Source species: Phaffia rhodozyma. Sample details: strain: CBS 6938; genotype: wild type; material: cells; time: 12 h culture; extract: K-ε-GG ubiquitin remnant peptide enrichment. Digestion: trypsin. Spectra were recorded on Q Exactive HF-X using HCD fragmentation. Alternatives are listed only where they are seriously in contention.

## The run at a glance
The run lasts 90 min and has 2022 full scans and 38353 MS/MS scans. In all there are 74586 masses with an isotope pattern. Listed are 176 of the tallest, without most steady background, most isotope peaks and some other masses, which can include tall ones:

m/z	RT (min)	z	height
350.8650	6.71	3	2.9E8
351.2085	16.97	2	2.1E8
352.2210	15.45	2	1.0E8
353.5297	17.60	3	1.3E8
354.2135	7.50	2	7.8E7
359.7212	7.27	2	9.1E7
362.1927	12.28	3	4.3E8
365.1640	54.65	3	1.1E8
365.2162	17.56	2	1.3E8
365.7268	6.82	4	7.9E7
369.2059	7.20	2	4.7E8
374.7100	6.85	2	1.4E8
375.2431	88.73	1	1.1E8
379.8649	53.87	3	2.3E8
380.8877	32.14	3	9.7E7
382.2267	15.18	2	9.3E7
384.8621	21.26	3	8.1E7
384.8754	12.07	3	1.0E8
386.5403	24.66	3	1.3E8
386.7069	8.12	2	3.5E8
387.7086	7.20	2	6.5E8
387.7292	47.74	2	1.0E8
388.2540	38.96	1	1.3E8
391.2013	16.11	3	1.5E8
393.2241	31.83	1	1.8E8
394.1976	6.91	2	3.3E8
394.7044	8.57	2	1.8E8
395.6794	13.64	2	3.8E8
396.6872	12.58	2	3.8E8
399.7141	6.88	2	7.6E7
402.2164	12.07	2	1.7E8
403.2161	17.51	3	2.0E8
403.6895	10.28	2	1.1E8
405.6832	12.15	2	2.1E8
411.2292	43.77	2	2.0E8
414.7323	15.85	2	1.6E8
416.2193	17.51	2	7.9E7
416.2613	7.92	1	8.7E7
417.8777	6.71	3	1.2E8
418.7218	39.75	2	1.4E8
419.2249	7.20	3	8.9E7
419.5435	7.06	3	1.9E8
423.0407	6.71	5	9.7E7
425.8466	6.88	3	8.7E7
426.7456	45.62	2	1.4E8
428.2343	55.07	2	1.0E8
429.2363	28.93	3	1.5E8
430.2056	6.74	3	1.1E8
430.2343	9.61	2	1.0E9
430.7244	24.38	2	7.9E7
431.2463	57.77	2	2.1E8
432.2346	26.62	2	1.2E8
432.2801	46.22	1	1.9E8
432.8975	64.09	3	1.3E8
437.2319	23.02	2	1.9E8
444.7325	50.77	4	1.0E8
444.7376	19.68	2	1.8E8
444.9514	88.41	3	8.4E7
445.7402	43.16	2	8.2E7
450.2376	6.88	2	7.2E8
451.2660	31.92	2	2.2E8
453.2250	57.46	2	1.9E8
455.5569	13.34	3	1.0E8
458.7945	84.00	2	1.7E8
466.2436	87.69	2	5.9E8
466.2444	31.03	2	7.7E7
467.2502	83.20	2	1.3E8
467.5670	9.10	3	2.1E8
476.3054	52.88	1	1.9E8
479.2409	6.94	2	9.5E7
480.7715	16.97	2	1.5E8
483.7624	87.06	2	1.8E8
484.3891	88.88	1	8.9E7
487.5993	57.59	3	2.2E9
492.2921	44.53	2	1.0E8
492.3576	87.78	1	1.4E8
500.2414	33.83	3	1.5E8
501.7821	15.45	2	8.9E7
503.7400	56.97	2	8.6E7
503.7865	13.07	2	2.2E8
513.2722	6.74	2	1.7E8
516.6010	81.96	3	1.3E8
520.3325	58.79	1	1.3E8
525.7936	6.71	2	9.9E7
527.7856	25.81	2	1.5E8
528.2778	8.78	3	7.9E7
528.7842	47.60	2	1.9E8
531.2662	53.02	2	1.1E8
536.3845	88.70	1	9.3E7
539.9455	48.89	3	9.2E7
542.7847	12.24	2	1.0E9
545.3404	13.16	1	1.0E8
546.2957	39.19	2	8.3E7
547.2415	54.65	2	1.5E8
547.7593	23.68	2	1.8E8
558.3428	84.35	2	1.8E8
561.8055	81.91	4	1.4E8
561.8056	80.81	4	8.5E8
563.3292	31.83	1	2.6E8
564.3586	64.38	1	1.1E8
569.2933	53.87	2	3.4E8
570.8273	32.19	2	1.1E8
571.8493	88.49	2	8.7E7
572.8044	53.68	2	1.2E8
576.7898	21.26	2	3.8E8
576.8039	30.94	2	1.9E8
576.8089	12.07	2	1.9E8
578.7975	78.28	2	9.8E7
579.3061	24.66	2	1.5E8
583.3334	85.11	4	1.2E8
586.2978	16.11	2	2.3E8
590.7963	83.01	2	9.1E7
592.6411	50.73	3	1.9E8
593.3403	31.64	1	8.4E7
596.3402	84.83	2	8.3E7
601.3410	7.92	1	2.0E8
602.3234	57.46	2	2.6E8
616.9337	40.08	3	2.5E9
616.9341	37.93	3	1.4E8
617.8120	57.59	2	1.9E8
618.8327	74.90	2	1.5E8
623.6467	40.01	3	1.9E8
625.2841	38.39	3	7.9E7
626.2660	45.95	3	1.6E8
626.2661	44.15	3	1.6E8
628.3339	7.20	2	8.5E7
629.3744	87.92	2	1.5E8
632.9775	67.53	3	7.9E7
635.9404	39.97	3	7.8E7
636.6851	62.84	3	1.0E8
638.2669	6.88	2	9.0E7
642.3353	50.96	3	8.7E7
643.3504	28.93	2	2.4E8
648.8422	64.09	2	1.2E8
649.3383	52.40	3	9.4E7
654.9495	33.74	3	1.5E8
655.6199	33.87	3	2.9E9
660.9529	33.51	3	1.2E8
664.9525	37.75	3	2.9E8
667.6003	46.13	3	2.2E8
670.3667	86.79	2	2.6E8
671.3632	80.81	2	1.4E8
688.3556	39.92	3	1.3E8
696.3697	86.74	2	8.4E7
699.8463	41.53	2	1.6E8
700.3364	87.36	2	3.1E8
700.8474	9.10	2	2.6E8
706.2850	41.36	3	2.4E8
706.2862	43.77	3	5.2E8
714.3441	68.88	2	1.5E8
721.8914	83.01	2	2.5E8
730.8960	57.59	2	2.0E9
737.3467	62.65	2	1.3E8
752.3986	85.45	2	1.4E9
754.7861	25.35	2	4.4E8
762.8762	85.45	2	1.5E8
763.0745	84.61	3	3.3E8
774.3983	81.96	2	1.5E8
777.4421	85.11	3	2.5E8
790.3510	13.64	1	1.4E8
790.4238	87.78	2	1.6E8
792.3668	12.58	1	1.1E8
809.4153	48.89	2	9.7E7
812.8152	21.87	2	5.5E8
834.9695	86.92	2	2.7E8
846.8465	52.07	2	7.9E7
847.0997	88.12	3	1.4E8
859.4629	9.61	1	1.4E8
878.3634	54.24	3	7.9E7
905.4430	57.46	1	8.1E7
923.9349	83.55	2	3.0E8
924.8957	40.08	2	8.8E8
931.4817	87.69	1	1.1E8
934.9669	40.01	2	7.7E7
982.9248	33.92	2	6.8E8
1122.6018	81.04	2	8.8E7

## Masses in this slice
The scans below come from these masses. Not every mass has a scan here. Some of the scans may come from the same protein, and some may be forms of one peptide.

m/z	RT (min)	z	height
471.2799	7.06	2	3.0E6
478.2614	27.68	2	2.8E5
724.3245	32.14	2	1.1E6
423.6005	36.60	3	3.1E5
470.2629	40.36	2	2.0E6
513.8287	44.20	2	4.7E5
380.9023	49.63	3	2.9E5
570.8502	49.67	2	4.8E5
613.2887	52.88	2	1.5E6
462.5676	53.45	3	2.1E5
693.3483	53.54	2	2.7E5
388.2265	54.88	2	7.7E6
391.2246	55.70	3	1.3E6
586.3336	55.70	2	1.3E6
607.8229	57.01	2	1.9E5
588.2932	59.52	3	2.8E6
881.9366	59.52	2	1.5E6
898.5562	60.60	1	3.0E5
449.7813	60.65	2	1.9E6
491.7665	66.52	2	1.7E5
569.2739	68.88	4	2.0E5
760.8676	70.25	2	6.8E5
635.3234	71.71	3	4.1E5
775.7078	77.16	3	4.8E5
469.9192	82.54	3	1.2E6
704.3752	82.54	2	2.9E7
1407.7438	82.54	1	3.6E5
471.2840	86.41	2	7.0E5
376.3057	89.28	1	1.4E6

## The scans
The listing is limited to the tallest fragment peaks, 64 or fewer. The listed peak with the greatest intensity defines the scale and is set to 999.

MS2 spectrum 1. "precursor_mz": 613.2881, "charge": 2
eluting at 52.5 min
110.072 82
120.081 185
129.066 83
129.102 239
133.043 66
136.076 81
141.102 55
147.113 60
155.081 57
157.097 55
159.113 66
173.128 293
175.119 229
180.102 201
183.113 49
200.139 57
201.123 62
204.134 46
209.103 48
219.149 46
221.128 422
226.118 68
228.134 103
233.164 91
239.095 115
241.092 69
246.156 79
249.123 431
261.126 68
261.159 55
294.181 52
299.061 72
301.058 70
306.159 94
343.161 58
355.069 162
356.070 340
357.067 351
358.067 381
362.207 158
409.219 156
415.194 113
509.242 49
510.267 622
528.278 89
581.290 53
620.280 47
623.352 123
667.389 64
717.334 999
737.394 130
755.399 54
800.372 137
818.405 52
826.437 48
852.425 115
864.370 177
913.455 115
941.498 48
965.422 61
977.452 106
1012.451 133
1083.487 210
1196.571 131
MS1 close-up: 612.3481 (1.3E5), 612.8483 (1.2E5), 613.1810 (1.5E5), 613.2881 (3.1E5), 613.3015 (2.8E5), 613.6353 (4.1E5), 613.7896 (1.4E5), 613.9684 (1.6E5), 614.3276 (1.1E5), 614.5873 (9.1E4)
Candidate: TFIM(ox)PGQEMR
Estimated probability: 0.99
From: Glutamate--tRNA ligase, mitochondrial (A0A0F7SPN7, Phaffia rhodozyma)
Fragment annotation: 120.081 imm(F), 175.119 y1+, 221.128 a2+, 249.123 b2+, 306.159 y2+, 362.207 b3+, 509.242 b4+, 581.290 p-CH4SO++, 620.280 y5+, 717.334 y6+, 800.372 y7-CH4SO+, 864.370 y7+, 913.455 y8-CH4SO+, 977.452 y8+

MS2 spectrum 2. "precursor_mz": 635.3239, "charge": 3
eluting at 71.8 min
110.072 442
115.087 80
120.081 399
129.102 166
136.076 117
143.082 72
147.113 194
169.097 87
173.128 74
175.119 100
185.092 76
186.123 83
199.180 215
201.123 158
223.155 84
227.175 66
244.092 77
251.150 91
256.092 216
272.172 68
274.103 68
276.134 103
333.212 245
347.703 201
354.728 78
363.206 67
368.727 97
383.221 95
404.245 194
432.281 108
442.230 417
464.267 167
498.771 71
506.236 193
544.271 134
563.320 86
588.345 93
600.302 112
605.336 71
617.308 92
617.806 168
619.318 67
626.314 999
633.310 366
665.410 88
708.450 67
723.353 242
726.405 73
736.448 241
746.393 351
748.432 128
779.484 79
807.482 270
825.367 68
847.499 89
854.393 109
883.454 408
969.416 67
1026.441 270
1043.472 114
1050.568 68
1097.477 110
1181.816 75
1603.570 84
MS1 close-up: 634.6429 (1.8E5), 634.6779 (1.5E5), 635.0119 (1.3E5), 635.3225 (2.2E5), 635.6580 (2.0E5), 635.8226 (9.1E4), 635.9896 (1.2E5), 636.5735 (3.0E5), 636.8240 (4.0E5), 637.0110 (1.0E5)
Candidate: LNRLPAAAAGDMC(cam)MVSVK
Estimated probability: 0.99
From: 60s ribosomal protein l23 (A0A0F7SES1, Phaffia rhodozyma)
Fragment annotation: 129.102 y1-H2O+, 147.113 y1+, 244.092 AGD internal, 333.212 y3+, 368.727 b7++, 404.245 b8++, 432.281 y4+, 563.320 y5+, 665.410 b6+, 708.450 a7+, 723.353 y6+, 736.448 b7+, 779.484 a8+, 807.482 b8+, 854.393 y7+, 969.416 y8+, 1026.441 y9+, 1050.568 b11+, 1097.477 y10+

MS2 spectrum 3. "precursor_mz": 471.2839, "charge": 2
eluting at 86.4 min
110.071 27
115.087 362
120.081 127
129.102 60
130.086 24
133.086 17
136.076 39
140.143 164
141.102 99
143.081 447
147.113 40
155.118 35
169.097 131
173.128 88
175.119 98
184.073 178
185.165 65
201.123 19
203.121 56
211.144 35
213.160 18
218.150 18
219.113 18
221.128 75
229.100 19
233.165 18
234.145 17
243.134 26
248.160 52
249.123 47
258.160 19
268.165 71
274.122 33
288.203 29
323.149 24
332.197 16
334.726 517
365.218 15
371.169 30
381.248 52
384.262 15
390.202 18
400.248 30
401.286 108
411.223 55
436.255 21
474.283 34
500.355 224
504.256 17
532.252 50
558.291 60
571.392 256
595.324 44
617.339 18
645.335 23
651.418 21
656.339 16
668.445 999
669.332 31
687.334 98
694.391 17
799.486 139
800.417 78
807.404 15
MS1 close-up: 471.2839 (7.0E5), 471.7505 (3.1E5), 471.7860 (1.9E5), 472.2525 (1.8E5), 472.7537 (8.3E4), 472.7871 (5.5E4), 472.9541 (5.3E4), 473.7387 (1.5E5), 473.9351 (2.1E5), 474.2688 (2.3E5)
Candidate: (carb)-VMPAVIIR
Estimated probability: 0.90
From: 60s ribosomal protein l23 (A0A0F7SES1, Phaffia rhodozyma)
Fragment annotation: 115.087 a1+, 141.102 PA-CO internal, 143.081 b1+, 169.097 PA internal, 175.119 y1+, 185.165 VI-CO internal, 213.160 VI internal, 229.100 MP internal, 268.165 PAV internal, 274.122 b2+, 288.203 y2+, 334.726 y6++, 381.248 PAVI internal, 384.262 y3-NH3+, 400.248 y7++, 401.286 y3+, 500.355 y4+, 571.392 y5+, 651.418 y6-NH3+, 668.445 y6+, 799.486 y7+

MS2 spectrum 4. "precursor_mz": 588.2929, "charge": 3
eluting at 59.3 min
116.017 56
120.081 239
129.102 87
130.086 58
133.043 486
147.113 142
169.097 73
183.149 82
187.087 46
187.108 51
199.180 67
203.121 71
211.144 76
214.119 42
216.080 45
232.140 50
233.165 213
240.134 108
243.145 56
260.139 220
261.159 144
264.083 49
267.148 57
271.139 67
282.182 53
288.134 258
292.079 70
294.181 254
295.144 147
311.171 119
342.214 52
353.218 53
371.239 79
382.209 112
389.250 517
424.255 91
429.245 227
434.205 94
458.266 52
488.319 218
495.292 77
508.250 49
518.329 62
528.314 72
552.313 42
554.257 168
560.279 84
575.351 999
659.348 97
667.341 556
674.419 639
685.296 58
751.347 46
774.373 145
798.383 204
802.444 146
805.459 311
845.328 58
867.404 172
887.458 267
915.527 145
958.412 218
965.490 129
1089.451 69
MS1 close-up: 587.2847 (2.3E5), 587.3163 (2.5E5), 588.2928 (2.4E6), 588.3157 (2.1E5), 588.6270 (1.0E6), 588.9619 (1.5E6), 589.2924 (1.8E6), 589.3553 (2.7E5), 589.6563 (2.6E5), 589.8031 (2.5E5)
Candidate: LPAAAAGDMC(cam)MVSVK(gg)K
Estimated probability: 0.98
From: 60s ribosomal protein l23 (A0A0F7SES1, Phaffia rhodozyma)
Fragment annotation: 129.102 y1-H2O+, 130.086 y1-NH3+, 133.043 imm(C(cam)), 147.113 y1+, 169.097 PA internal, 183.149 a2+, 187.108 VS internal, 211.144 b2+, 214.119 AAA internal, 240.134 PAA internal, 264.083 MC(cam)-CO internal, 271.139 AAAG internal, 282.182 b3+, 292.079 MC(cam) internal, 311.171 PAAA internal, 342.214 VK(gg) internal, 353.218 b4+, 371.239 y2-H2O+, 382.209 PAAAA internal, 389.250 y2+, 424.255 b5+, 429.245 SVK(gg) internal, 488.319 y3+, 495.292 b6+, 528.314 VSVK(gg) internal, 552.313 b7+, 575.351 y4+, 667.341 b8+, 674.419 y5+, 798.383 b9+, 805.459 y6+, 958.412 b10+, 965.490 y7+, 1089.451 b11+

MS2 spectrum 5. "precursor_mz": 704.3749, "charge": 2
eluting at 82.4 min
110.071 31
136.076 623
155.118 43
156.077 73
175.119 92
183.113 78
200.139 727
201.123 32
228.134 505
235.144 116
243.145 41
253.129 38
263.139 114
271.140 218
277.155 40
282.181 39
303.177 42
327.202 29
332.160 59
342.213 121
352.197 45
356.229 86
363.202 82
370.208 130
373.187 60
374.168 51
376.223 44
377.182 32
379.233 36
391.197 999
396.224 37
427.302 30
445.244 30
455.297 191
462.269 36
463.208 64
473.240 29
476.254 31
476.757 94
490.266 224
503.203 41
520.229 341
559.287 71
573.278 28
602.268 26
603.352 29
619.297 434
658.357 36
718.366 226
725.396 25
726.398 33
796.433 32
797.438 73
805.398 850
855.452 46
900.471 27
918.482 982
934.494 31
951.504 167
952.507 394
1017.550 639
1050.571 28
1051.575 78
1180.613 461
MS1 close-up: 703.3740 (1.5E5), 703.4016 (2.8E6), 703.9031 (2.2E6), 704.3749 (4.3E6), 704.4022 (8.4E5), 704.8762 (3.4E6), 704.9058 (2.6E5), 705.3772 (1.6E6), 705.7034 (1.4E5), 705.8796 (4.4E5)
Candidate: NLYVISVVGC(cam)GAR
Estimated probability: 0.99
From: 60s ribosomal protein l23 (A0A0F7SES1, Phaffia rhodozyma)
Fragment annotation: 136.076 imm(Y), 175.119 y1+, 183.113 IS-H2O internal, 200.139 a2+, 201.123 IS internal, 228.134 b2+, 235.144 YV-CO internal, 263.139 YV internal, 277.155 LY internal, 303.177 y3+, 363.202 a3+, 373.187 b3-H2O+, 374.168 b3-NH3+, 376.223 LYV internal, 391.197 b3+, 462.269 a4+, 463.208 y4+, 473.240 b4-NH3+, 490.266 b4+, 503.203 y5-NH3+, 520.229 y5+, 602.268 y6-NH3+, 603.352 b5+, 619.297 y6+, 718.366 y7+, 805.398 y8+, 900.471 y9-H2O+, 918.482 y9+, 1017.550 y10+, 1180.613 y11+

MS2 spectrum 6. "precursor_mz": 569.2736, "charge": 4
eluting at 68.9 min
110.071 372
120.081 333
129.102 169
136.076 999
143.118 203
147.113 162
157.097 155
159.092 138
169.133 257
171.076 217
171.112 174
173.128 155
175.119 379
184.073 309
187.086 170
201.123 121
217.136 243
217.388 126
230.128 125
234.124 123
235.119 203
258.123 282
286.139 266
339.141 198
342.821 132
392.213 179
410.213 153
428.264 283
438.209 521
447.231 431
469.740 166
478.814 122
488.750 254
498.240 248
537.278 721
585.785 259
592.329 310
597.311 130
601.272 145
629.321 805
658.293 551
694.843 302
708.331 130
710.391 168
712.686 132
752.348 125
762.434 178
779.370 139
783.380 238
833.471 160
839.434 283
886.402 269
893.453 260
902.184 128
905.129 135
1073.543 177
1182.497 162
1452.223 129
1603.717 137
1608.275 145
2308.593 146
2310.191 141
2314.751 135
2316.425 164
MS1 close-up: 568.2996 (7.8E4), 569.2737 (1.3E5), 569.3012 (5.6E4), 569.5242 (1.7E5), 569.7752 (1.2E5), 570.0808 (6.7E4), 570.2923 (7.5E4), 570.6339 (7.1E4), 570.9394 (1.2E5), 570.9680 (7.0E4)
Candidate: HSNVYGIDMPSPHELVAHDR
Estimated probability: 0.99
From: Glutamate--tRNA ligase, mitochondrial (A0A0F7SPN7, Phaffia rhodozyma)
Fragment annotation: 110.071 imm(H), 136.076 imm(Y), 143.118 GI-CO internal, 171.112 GI internal, 175.119 y1+, 235.119 PH internal, 286.139 GID internal, 339.141 b3+, 410.213 a4+, 438.209 b4+, 488.750 y8++, 498.240 y4+, 537.278 y9++, 597.311 y5+, 601.272 b5+, 629.321 y11++, 658.293 b6+, 694.843 y12++, 710.391 y6+, 752.348 y13++, 839.434 y7+, 886.402 b8+, 1073.543 y9+

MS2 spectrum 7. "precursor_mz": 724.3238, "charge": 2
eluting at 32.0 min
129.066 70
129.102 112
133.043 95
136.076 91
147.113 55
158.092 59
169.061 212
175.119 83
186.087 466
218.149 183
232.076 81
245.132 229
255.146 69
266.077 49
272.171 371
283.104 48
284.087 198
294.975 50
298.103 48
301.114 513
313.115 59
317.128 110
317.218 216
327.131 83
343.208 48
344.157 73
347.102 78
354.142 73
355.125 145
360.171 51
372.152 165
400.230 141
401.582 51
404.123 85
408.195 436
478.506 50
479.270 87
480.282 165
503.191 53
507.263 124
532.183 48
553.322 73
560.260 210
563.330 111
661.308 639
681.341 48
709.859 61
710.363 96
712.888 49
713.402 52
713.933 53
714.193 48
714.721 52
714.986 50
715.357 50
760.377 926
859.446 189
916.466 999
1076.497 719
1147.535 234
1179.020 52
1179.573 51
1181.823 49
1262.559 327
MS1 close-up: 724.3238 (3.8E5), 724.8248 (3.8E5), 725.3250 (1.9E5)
Candidate: GQDAC(cam)GVVTC(cam)GAPR
Estimated probability: 0.99
From: Glutamate--tRNA ligase, mitochondrial (A0A0F7SPN7, Phaffia rhodozyma)
Fragment annotation: 129.066 GA internal, 133.043 imm(C(cam)), 158.092 a2+, 169.061 b2-NH3+, 175.119 y1+, 186.087 b2+, 232.076 AC(cam) internal, 255.146 y2-NH3+, 272.171 y2+, 283.104 b3-H2O+, 284.087 b3-NH3+, 301.114 b3+, 317.128 C(cam)GV internal, 343.208 y3+, 344.157 a4+, 347.102 DAC(cam) internal, 354.142 b4-H2O+, 355.125 b4-NH3+, 372.152 b4+, 400.230 y4+, 404.123 DAC(cam)G internal, 532.183 b5+, 560.260 y5+, 661.308 y6+, 760.377 y7+, 859.446 y8+, 916.466 y9+, 1076.497 y10+, 1147.535 y11+, 1262.559 y12+

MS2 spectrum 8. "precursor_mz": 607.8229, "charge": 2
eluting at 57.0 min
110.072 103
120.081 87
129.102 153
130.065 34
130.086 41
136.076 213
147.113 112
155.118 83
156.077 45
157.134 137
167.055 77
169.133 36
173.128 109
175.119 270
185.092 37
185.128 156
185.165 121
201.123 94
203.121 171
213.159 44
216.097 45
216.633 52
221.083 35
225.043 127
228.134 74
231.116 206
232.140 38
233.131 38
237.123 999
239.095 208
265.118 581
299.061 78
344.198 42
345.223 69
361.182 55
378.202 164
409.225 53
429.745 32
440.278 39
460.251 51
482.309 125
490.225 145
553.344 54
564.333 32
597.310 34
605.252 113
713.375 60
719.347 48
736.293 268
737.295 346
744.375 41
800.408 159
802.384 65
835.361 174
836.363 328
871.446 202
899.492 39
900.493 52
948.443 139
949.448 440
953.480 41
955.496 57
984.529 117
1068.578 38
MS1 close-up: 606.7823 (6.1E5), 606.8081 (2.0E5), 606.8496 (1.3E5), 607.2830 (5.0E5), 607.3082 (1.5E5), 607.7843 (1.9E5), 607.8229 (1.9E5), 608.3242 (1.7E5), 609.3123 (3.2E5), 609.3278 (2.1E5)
Candidate: VMIASC(cam)APPIR
Estimated probability: 0.99
From: Glutamate--tRNA ligase, mitochondrial (A0A0F7SPN7, Phaffia rhodozyma)
Fragment annotation: 175.119 y1+, 203.121 a2+, 231.116 b2+, 344.198 b3+, 482.309 y4+, 553.344 y5+, 713.375 y6+, 800.408 y7+, 871.446 y8+, 984.529 y9+

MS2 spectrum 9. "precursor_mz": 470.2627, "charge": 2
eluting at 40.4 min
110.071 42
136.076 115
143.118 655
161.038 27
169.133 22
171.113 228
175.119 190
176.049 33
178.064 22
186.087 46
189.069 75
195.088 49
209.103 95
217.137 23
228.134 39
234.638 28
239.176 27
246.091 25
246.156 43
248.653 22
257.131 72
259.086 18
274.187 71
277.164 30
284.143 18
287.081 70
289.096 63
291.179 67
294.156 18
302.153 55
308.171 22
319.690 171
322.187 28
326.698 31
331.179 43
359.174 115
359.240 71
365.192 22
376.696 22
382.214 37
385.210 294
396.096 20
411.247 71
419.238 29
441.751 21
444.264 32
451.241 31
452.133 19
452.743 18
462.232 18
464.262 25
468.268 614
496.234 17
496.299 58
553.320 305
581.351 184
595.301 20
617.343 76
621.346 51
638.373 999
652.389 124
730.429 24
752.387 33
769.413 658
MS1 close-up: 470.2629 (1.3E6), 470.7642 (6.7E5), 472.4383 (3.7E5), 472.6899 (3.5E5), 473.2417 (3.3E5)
Candidate: GLMGIGHVR
Estimated probability: 0.99
From: Glutamate--tRNA ligase, mitochondrial (A0A0F7SPN7, Phaffia rhodozyma)
Fragment annotation: 110.071 imm(H), 143.118 a2+, 171.113 b2+, 175.119 y1+, 189.069 MG internal, 195.088 GH internal, 228.134 GIG internal, 234.638 y4++, 274.187 y2+, 284.143 b3-H2O+, 291.179 y5++, 294.156 GHV internal, 302.153 b3+, 308.171 IGH internal, 319.690 y6++, 331.179 a4+, 359.174 b4+, 365.192 GIGH internal, 376.696 y7-NH3++, 385.210 y7++, 411.247 y3+, 441.751 y8++, 451.241 y4-NH3+, 468.268 y4+, 581.351 y5+, 621.346 y6-NH3+, 638.373 y6+, 752.387 y7-NH3+, 769.413 y7+

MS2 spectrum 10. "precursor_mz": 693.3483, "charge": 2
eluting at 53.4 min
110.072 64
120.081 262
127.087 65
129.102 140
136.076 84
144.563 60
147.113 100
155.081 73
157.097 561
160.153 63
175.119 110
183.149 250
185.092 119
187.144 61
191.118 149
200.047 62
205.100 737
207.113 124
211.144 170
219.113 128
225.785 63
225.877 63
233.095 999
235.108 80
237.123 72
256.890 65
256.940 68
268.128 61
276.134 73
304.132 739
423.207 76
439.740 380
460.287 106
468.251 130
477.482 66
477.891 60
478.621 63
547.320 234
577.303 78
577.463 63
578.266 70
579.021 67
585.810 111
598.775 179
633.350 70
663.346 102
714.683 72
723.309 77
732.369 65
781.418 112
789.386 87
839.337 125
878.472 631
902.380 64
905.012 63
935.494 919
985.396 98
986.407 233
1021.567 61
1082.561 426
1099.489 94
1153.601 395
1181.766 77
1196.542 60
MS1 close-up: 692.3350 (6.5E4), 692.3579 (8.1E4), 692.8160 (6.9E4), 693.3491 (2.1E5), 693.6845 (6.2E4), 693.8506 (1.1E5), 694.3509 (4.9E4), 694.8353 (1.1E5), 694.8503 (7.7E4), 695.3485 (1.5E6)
Candidate: TMAFGPSFSK(gg)AK
Estimated probability: 0.98
From: Thioredoxin-like fold (A0A0F7SUI9, Phaffia rhodozyma)
Fragment annotation: 120.081 imm(F), 127.087 GP-CO internal, 129.102 y1-H2O+, 147.113 y1+, 155.081 GP internal, 157.097 PS-CO internal, 185.092 PS internal, 191.118 AF-CO internal, 205.100 a2+, 207.113 SF-CO internal, 219.113 AF internal, 233.095 b2+, 235.108 SF internal, 276.134 a3+, 304.132 b3+, 439.740 y7++, 460.287 y3+, 468.251 y8++, 547.320 y4+, 577.303 y10++, 732.369 PSFSK(gg)A internal, 781.418 y6+, 878.472 y7+, 935.494 y8+, 1082.561 y9+, 1153.601 y10+

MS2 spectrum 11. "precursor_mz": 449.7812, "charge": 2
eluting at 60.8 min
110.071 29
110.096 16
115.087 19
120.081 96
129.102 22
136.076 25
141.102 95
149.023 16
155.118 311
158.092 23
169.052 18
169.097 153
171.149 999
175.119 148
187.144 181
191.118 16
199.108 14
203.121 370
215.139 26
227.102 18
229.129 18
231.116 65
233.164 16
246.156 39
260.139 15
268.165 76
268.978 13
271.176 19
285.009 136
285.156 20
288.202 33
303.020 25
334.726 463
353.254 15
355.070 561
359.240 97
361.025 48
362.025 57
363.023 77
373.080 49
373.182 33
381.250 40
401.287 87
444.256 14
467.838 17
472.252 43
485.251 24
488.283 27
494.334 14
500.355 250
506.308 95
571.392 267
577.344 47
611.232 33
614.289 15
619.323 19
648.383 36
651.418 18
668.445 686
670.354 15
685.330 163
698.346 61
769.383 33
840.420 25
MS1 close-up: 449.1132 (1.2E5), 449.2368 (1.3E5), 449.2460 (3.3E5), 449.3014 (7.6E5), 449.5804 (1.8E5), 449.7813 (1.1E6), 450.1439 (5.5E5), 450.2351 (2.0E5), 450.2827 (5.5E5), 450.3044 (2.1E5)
Compared with scan 3, the neutral mass is about 43.01 Da lighter. Recurring here: that scan's y1+, y2+, y3+, y4+, y5+, y6+ and y6++. Shifted by that mass: scan 3's b2+ to 231.116.
Candidate: VMPAVIIR
Estimated probability: 0.99
From: 60s ribosomal protein l23 (A0A0F7SES1, Phaffia rhodozyma)
Fragment annotation: 158.092 y1-NH3+, 175.119 y1+, 203.121 a2+, 231.116 b2+, 268.165 PAV internal, 271.176 y2-NH3+, 288.202 y2+, 334.726 y6++, 381.250 PAVI internal, 401.287 y3+, 494.334 PAVII internal, 500.355 y4+, 571.392 y5+, 651.418 y6-NH3+, 668.445 y6+
Looks chimeric with: TDRVPEAAFLAR, 3+, precursor 449.25. Ions: 246.156 y2+, 359.240 y3+, 373.182 b3+, 472.252 b4+, 506.308 y4+, 577.344 y5+, 648.383 y6+, 698.346 b6+, 769.383 b7+, 840.420 b8+

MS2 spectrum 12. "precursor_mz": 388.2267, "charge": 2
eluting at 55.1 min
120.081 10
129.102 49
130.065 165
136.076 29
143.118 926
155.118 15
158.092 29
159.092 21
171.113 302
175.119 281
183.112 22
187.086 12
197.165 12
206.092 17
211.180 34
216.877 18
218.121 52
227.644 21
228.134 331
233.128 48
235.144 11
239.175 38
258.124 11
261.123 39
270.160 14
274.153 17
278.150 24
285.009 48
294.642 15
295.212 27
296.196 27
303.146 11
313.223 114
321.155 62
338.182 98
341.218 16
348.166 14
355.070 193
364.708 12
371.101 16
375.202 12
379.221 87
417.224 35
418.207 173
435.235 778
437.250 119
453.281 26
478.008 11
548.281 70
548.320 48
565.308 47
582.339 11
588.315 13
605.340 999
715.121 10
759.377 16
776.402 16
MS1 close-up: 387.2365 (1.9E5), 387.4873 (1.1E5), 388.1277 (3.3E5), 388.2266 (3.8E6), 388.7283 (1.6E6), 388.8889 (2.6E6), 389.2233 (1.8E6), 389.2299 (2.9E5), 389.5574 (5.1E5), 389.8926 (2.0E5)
Candidate: GLGLPYR
Estimated probability: 0.98
From: Glutamate--tRNA ligase, mitochondrial (A0A0F7SPN7, Phaffia rhodozyma)
Fragment annotation: 136.076 imm(Y), 143.118 a2+, 158.092 y1-NH3+, 171.113 b2+, 175.119 y1+, 228.134 b3+, 233.128 PY-CO internal, 261.123 PY internal, 313.223 a4+, 321.155 y2-NH3+, 338.182 y2+, 341.218 b4+, 379.221 p-H2O++, 417.224 y3-H2O+, 418.207 y3-NH3+, 435.235 y3+, 548.320 y4+, 588.315 y5-NH3+, 605.340 y5+

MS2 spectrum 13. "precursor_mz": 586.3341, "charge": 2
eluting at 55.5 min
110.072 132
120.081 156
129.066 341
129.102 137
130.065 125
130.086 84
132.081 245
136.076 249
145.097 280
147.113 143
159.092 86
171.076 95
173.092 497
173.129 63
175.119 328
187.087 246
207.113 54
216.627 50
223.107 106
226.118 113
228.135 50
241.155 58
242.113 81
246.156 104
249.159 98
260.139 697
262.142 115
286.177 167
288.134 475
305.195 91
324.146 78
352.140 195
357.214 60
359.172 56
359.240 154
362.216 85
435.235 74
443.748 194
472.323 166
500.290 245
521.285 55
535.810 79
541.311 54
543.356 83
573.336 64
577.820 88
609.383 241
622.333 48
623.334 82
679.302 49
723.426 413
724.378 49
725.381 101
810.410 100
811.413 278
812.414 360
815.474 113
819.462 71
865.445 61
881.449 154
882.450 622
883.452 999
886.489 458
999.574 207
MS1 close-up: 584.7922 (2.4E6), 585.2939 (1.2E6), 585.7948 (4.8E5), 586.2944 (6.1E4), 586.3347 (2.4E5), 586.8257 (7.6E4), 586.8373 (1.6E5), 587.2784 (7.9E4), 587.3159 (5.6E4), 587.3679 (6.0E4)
Candidate: TALYNHLLAR
Estimated probability: 0.99
From: Glutamate--tRNA ligase, mitochondrial (A0A0F7SPN7, Phaffia rhodozyma)
Fragment annotation: 110.072 imm(H), 136.076 imm(Y), 145.097 a2+, 173.092 b2+, 175.119 y1+, 246.156 y2+, 286.177 b3+, 305.195 y5++, 359.240 y3+, 362.216 y6++, 435.235 y7-NH3++, 443.748 y7++, 472.323 y4+, 500.290 y8++, 535.810 y9++, 577.820 p-NH3++, 609.383 y5+, 723.426 y6+, 886.489 y7+, 999.574 y8+
Looks chimeric with: TWASTTAFQR, 2+, precursor 584.79. Ions: 288.134 b2+, 359.172 b3+, 521.285 y4+, 622.333 y5+, 810.410 y7+, 881.449 y8+

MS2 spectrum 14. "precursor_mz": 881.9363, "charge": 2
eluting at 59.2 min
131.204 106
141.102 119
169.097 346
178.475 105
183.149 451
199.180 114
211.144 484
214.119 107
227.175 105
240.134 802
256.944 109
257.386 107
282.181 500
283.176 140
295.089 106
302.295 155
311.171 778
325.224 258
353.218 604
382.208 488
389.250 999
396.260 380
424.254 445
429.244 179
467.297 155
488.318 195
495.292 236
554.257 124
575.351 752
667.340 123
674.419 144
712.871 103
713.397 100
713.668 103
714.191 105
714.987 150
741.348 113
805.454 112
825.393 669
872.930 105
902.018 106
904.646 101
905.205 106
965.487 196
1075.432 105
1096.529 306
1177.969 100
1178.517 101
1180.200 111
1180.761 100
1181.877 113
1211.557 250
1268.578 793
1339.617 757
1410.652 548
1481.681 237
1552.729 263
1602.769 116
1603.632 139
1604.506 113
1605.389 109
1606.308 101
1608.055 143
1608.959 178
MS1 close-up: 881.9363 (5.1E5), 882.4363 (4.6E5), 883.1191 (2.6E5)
The same neutral mass as scan 4, at another charge and at about the same time. The peaks in common include scan 4's b6+, b8+, y2+, y3+, y4+, y5+, y6+ and y7+.
Candidate: LPAAAAGDMC(cam)MVSVK(gg)K
Estimated probability: 0.95
From: 60s ribosomal protein l23 (A0A0F7SES1, Phaffia rhodozyma)
Fragment annotation: 141.102 PA-CO internal, 169.097 PA internal, 183.149 a2+, 211.144 b2+, 214.119 AAA internal, 240.134 PAA internal, 282.181 b3+, 311.171 PAAA internal, 325.224 a4+, 353.218 b4+, 382.208 PAAAA internal, 389.250 y2+, 396.260 a5+, 424.254 b5+, 429.244 SVK(gg) internal, 467.297 a6+, 488.318 y3+, 495.292 b6+, 575.351 y4+, 667.340 b8+, 674.419 y5+, 741.348 y13++, 805.454 y6+, 825.393 y15++, 872.930 p-H2O++, 965.487 y7+, 1096.529 y8+, 1211.557 y9+, 1268.578 y10+, 1339.617 y11+, 1410.652 y12+, 1481.681 y13+, 1552.729 y14+

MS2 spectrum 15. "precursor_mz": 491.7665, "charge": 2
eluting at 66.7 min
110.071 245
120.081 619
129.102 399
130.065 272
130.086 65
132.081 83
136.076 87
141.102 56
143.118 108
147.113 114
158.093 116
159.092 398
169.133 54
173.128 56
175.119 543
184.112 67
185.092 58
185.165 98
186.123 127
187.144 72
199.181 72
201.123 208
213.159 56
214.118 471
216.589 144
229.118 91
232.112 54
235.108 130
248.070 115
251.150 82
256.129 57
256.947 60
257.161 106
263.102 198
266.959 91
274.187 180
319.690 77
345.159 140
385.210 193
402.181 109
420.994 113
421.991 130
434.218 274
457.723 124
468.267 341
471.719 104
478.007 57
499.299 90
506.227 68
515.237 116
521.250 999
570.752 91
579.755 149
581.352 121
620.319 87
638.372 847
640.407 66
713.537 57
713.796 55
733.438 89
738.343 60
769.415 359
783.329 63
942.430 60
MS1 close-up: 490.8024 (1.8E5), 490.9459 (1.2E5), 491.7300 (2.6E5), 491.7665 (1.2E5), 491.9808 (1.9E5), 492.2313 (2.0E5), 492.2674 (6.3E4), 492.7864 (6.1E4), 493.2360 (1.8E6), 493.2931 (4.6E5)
Relative to scan 9, the neutral mass is about 43.01 Da heavier. The peaks in common include that scan's y1+, y2+, y4+, y5+, y6+, y6++, y7+ and y7++. Shifted by that mass: that scan's b2+ to 214.118, b3+ to 345.159, b4+ to 402.181.
Candidate: (carb)-GLMGIGHVR
Estimated probability: 0.90
From: Glutamate--tRNA ligase, mitochondrial (A0A0F7SPN7, Phaffia rhodozyma)
Fragment annotation: 110.071 imm(H), 158.093 y1-NH3+, 175.119 y1+, 186.123 a2+, 214.118 b2+, 257.161 y2-NH3+, 274.187 y2+, 319.690 y6++, 345.159 b3+, 385.210 y7++, 402.181 b4+, 468.267 y4+, 581.352 y5+, 638.372 y6+, 769.415 y7+

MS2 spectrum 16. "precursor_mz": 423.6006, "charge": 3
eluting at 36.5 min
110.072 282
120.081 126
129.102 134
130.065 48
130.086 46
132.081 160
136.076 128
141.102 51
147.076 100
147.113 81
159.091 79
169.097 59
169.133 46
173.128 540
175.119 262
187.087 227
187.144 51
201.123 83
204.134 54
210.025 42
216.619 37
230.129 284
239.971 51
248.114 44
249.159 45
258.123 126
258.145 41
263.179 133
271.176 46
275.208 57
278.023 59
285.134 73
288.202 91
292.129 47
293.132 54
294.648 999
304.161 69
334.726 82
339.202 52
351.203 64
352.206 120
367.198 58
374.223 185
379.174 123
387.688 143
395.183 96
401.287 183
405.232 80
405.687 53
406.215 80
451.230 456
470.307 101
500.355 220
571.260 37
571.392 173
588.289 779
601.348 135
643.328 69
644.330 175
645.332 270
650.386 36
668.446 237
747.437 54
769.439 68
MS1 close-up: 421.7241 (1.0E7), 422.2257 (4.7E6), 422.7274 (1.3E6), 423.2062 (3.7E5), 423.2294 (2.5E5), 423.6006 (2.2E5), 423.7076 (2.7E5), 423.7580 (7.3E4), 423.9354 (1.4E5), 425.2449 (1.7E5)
Compared with scan 11, this peptide measures about 370.23 Da heavier. Recurring here: scan 11's y1+, y2+, y3+, y4+, y5+, y6+ and y6++. Moved by the same mass: scan 11's b2+ to 601.348 (b4+ here).
Candidate: KK(gg)VMPAVIIR
Estimated probability: 0.80
Other candidates: K(gg)KVMPAVIIR (prob. 0.20)
The doubt is over which residue is modified.
From: 60s ribosomal protein l23 (A0A0F7SES1, Phaffia rhodozyma)
Fragment annotation for the first candidate: 175.119 y1+, 271.176 y2-NH3+, 288.202 y2+, 334.726 y6++, 401.287 y3+, 470.307 b3+, 500.355 y4+, 571.392 y5+, 601.348 b4+, 668.446 y6+, 769.439 b6+

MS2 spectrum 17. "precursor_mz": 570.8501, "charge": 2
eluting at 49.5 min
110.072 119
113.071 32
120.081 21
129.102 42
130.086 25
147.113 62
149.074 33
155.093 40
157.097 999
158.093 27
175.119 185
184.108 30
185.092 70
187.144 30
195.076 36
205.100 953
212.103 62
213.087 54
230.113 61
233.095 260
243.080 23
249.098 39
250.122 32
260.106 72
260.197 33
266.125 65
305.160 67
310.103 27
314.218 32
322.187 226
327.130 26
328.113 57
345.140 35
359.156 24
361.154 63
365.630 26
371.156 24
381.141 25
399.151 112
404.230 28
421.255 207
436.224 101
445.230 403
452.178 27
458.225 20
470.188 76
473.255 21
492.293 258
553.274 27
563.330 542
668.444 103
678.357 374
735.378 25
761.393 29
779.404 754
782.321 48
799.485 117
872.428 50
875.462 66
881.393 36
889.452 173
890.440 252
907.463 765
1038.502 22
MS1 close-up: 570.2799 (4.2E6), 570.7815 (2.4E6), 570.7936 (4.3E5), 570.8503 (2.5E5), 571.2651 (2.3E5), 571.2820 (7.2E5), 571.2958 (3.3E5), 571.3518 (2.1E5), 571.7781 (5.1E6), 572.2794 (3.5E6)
Relative to scan 11, this peptide measures about 242.14 Da heavier. Recurring here: scan 11's y1+ and y6+. Moved by the same mass: that scan's b2+ to 473.255 (b3+ here).
Candidate: K(gg)VMPAVIIR
Estimated probability: 0.90
From: 60s ribosomal protein l23 (A0A0F7SES1, Phaffia rhodozyma)
Fragment annotation: 158.093 y1-NH3+, 175.119 y1+, 314.218 a2+, 473.255 b3+, 553.274 b4-NH3+, 668.444 y6+, 799.485 y7+
Looks chimeric with: TMQTDAAVFR, 2+, precursor 570.28. Ions: 233.095 b2+, 322.187 y2+, 361.154 b3+, 421.255 y3+, 492.293 y4+, 563.330 y5+, 678.357 y6+, 779.404 y7+, 907.463 y8+, 1038.502 y9+

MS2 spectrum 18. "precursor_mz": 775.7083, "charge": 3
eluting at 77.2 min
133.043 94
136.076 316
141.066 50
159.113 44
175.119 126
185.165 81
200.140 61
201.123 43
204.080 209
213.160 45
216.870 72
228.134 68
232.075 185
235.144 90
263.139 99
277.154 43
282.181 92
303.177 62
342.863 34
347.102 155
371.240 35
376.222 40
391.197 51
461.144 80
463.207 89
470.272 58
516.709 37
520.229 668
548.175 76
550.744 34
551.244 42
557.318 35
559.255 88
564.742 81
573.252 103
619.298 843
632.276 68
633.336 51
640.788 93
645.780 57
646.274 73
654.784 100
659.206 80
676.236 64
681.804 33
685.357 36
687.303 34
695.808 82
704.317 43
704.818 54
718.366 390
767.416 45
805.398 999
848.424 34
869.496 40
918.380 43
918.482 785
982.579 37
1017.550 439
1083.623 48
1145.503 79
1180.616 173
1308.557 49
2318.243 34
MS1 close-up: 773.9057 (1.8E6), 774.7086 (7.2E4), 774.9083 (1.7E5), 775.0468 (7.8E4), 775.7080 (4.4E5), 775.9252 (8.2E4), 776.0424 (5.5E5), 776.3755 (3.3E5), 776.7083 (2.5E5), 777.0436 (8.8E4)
Relative to scan 5, this peptide measures about 917.37 Da heavier. Recurring here: scan 5's y4+, y5+, y6+, y7+, y8+, y9+, y10+ and y11+. Shifted by that mass: that scan's b2+ to 1145.503 (b10+ here), b3+ to 1308.557 (b11+ here).
Candidate: C(cam)ADNSGAK(gg)NLYVISVVGC(cam)GAR
Estimated probability: 0.99
From: 60s ribosomal protein l23 (A0A0F7SES1, Phaffia rhodozyma)
Fragment annotation: 133.043 a1+, 136.076 imm(Y), 175.119 y1+, 185.165 VI-CO internal, 200.140 NL-CO internal, 201.123 IS internal, 204.080 a2+, 213.160 VI internal, 228.134 NL internal, 232.075 b2+, 235.144 YV-CO internal, 263.139 YV internal, 277.154 LY internal, 303.177 y3+, 347.102 b3+, 376.222 LYV internal, 391.197 NLY internal, 461.144 b4+, 463.207 y4+, 470.272 K(gg)NL internal, 516.709 b9++, 520.229 y5+, 548.175 b5+, 564.742 b10-NH3++, 573.252 b10++, 619.298 y6+, 633.336 K(gg)NLY internal, 645.780 b11-H2O++, 646.274 b11-NH3++, 654.784 b11++, 659.206 b7-NH3+, 676.236 b7+, 695.808 b12-NH3++, 704.317 b12++, 704.818 b12++ isotope, 718.366 y7+, 805.398 y8+, 918.380 b8+, 918.482 y9+, 1017.550 y10+, 1145.503 b10+, 1180.616 y11+, 1308.557 b11+

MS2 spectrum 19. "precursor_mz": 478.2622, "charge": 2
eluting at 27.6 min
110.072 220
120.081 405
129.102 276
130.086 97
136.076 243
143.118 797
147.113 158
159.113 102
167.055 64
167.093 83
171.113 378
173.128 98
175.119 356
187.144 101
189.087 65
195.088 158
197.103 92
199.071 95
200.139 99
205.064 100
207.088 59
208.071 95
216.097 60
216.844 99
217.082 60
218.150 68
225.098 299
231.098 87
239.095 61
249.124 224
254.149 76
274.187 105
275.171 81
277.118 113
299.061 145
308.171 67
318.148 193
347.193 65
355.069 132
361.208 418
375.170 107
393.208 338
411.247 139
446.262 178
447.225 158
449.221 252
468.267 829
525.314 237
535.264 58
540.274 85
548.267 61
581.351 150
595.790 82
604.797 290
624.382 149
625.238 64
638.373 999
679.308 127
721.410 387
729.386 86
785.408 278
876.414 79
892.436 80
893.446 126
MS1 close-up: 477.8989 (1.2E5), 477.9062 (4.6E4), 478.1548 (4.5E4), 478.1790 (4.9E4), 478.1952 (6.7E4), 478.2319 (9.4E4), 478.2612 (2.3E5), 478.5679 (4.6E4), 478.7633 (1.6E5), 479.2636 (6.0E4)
Against scan 9, this peptide measures about 16.00 Da heavier. Recurring here: scan 9's b2+, y1+, y2+, y3+, y4+, y5+ and y6+. Shifted by that mass, divided by the ion's charge: that scan's b3+ to 318.148, b4+ to 375.170, y7+ to 785.408, y7++ to 393.208.
Candidate: GLM(ox)GIGHVR
Estimated probability: 0.99
From: Glutamate--tRNA ligase, mitochondrial (A0A0F7SPN7, Phaffia rhodozyma)
Fragment annotation: 110.072 imm(H), 143.118 a2+, 167.093 GH-CO internal, 171.113 b2+, 175.119 y1+, 195.088 GH internal, 205.064 M(ox)G internal, 254.149 b3-CH4SO+, 274.187 y2+, 308.171 IGH internal, 318.148 b3+, 361.208 y7-CH4SO++, 375.170 b4+, 393.208 y7++, 411.247 y3+, 446.262 p-CH4SO++, 468.267 y4+, 581.351 y5+, 638.373 y6+, 721.410 y7-CH4SO+, 785.408 y7+

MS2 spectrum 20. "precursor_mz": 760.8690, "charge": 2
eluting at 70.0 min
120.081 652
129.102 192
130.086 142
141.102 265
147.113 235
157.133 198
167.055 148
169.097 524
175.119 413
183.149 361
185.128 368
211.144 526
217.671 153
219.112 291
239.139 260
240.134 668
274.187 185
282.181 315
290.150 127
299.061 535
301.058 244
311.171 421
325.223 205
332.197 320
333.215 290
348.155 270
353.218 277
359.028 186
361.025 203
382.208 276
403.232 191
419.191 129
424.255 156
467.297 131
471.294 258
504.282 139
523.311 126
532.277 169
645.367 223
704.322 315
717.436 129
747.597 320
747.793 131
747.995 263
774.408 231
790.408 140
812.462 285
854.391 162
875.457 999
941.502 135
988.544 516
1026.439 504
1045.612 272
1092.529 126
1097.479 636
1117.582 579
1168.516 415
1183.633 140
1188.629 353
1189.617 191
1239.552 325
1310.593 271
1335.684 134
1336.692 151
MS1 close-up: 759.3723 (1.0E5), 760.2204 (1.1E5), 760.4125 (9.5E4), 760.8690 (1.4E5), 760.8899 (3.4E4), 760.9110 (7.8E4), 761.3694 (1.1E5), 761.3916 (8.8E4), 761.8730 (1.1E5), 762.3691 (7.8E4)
Against scan 2, the neutral mass is about 383.23 Da lighter. Shared peaks include scan 2's y1+, y3+, y7+, y9+ and y10+. Moved by the same mass: that scan's b6+ to 282.181 (b3+ here), b7+ to 353.218 (b4+ here), b8+ to 424.255 (b5+ here).
Candidate: LPAAAAGDMC(cam)MVSVK
Estimated probability: 0.99
From: 60s ribosomal protein l23 (A0A0F7SES1, Phaffia rhodozyma)
Fragment annotation: 129.102 y1-H2O+, 130.086 y1-NH3+, 147.113 y1+, 183.149 a2+, 211.144 b2+, 240.134 PAA internal, 282.181 b3+, 311.171 PAAA internal, 325.223 a4+, 333.215 y3+, 353.218 b4+, 382.208 PAAAA internal, 419.191 y7-NH3++, 424.255 b5+, 704.322 y14++, 854.391 y7+, 1026.439 y9+, 1097.479 y10+, 1168.516 y11+, 1239.552 y12+, 1310.593 y13+

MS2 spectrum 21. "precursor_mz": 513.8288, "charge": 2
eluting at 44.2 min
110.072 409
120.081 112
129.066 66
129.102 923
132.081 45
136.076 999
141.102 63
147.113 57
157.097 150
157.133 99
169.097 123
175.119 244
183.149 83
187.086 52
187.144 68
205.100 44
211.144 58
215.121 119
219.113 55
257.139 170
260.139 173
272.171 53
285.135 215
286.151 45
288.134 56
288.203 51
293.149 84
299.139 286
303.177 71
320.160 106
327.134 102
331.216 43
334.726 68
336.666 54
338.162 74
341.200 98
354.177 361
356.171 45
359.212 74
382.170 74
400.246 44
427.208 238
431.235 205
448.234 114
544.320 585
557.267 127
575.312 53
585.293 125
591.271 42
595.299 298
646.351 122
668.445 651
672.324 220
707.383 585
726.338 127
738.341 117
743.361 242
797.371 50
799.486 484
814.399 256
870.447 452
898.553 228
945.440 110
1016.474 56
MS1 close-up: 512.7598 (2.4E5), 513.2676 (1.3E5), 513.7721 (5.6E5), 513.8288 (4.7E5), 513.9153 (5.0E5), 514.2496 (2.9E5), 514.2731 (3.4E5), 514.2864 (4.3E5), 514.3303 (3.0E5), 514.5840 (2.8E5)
Against scan 17, this peptide measures about 114.04 Da lighter. Shared peaks include scan 17's y1+, y6+ and y7+. Moved by the same mass: that scan's b3+ to 359.212.
Candidate: KVMPAVIIR
Estimated probability: 0.99
From: 60s ribosomal protein l23 (A0A0F7SES1, Phaffia rhodozyma)
Fragment annotation: 175.119 y1+, 211.144 b2-NH3+, 288.203 y2+, 331.216 a3+, 334.726 y6++, 341.200 b3-H2O+, 359.212 b3+, 400.246 y7++, 668.445 y6+, 799.486 y7+, 898.553 y8+
Looks chimeric with: HFAAPAMAASHC(cam)LR, 3+, precursor 513.92. Ions: 285.135 b2+, 356.171 b3+, 427.208 b4+, 448.234 y3+, 585.293 y4+, 595.299 b6+, 672.324 y5+, 726.338 b7+, 743.361 y6+, 797.371 b8+, 814.399 y7+, 945.440 y8+, 1016.474 y9+

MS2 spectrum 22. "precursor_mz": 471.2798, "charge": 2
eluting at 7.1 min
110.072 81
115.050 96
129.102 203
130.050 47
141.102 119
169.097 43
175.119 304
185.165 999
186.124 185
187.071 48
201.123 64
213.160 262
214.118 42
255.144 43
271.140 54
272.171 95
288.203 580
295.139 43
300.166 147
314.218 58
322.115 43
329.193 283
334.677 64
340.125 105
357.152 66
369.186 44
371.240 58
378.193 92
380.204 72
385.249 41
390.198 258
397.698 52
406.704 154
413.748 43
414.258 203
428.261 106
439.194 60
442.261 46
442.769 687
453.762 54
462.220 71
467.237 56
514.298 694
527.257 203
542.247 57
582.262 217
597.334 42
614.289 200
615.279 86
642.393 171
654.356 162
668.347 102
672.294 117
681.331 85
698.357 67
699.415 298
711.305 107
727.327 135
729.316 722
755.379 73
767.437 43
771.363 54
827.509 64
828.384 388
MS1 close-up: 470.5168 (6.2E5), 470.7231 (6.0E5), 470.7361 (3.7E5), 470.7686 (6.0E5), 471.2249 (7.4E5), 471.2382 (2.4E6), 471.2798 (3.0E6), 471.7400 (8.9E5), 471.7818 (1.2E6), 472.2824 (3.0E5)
Candidate: K(gg)GKPELR
Estimated probability: 0.98
From: 60s ribosomal protein l23 (A0A0F7SES1, Phaffia rhodozyma)
Fragment annotation: 175.119 y1+, 272.171 a2+, 288.203 y2+, 300.166 b2+, 428.261 b3+, 514.298 y4+, 642.393 y5+, 654.356 b5+, 699.415 y6+, 767.437 b6+

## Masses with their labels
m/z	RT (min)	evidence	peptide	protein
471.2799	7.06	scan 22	K(gg)GKPELR	60s ribosomal protein l23 (A0A0F7SES1)
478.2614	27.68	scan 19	GLM(ox)GIGHVR	Glutamate--tRNA ligase, mitochondrial (A0A0F7SPN7)
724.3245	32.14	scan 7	GQDAC(cam)GVVTC(cam)GAPR	Glutamate--tRNA ligase, mitochondrial (A0A0F7SPN7)
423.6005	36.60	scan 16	KK(gg)VMPAVIIR (site uncertain)	60s ribosomal protein l23 (A0A0F7SES1)
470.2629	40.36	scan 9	GLMGIGHVR	Glutamate--tRNA ligase, mitochondrial (A0A0F7SPN7)
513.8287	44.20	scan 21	KVMPAVIIR	60s ribosomal protein l23 (A0A0F7SES1)
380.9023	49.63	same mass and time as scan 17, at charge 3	K(gg)VMPAVIIR	60s ribosomal protein l23 (A0A0F7SES1)
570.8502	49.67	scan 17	K(gg)VMPAVIIR	60s ribosomal protein l23 (A0A0F7SES1)
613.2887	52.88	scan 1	TFIM(ox)PGQEMR	Glutamate--tRNA ligase, mitochondrial (A0A0F7SPN7)
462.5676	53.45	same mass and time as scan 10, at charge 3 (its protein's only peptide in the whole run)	TMAFGPSFSK(gg)AK	Thioredoxin-like fold (A0A0F7SUI9) (rests on one peptide)
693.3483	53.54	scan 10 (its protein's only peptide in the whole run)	TMAFGPSFSK(gg)AK	Thioredoxin-like fold (A0A0F7SUI9) (rests on one peptide)
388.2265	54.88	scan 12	GLGLPYR	Glutamate--tRNA ligase, mitochondrial (A0A0F7SPN7)
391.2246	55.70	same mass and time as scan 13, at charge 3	TALYNHLLAR	Glutamate--tRNA ligase, mitochondrial (A0A0F7SPN7)
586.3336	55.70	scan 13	TALYNHLLAR	Glutamate--tRNA ligase, mitochondrial (A0A0F7SPN7)
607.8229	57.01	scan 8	VMIASC(cam)APPIR	Glutamate--tRNA ligase, mitochondrial (A0A0F7SPN7)
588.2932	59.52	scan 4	LPAAAAGDMC(cam)MVSVK(gg)K	60s ribosomal protein l23 (A0A0F7SES1)
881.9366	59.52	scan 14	LPAAAAGDMC(cam)MVSVK(gg)K	60s ribosomal protein l23 (A0A0F7SES1)
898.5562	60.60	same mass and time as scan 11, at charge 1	VMPAVIIR	60s ribosomal protein l23 (A0A0F7SES1)
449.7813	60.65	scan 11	VMPAVIIR	60s ribosomal protein l23 (A0A0F7SES1)
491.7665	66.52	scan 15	(carb)-GLMGIGHVR	Glutamate--tRNA ligase, mitochondrial (A0A0F7SPN7)
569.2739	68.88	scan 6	HSNVYGIDMPSPHELVAHDR	Glutamate--tRNA ligase, mitochondrial (A0A0F7SPN7)
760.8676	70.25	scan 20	LPAAAAGDMC(cam)MVSVK	60s ribosomal protein l23 (A0A0F7SES1)
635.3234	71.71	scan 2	LNRLPAAAAGDMC(cam)MVSVK	60s ribosomal protein l23 (A0A0F7SES1)
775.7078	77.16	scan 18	C(cam)ADNSGAK(gg)NLYVISVVGC(cam)GAR	60s ribosomal protein l23 (A0A0F7SES1)
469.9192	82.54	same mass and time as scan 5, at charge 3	NLYVISVVGC(cam)GAR	60s ribosomal protein l23 (A0A0F7SES1)
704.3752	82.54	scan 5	NLYVISVVGC(cam)GAR	60s ribosomal protein l23 (A0A0F7SES1)
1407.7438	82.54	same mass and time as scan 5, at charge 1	NLYVISVVGC(cam)GAR	60s ribosomal protein l23 (A0A0F7SES1)
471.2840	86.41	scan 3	(carb)-VMPAVIIR	60s ribosomal protein l23 (A0A0F7SES1)
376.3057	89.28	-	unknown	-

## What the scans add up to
- Scans 1, 6, 7, 8, 9, 12, 13, 15 and 19: 7 peptides of Glutamate--tRNA ligase, mitochondrial (A0A0F7SPN7, Phaffia rhodozyma). These scans cover residues 27-36, 565-578, 604-612, 857-863, 875-884 and 932-962 of its 1097 residues.
- Scans 2, 3, 4, 5, 11, 14, 16, 17, 18, 20, 21 and 22: 9 peptides of 60s ribosomal protein l23 (A0A0F7SES1, Phaffia rhodozyma). These scans cover residues 28-83 of its 140 residues.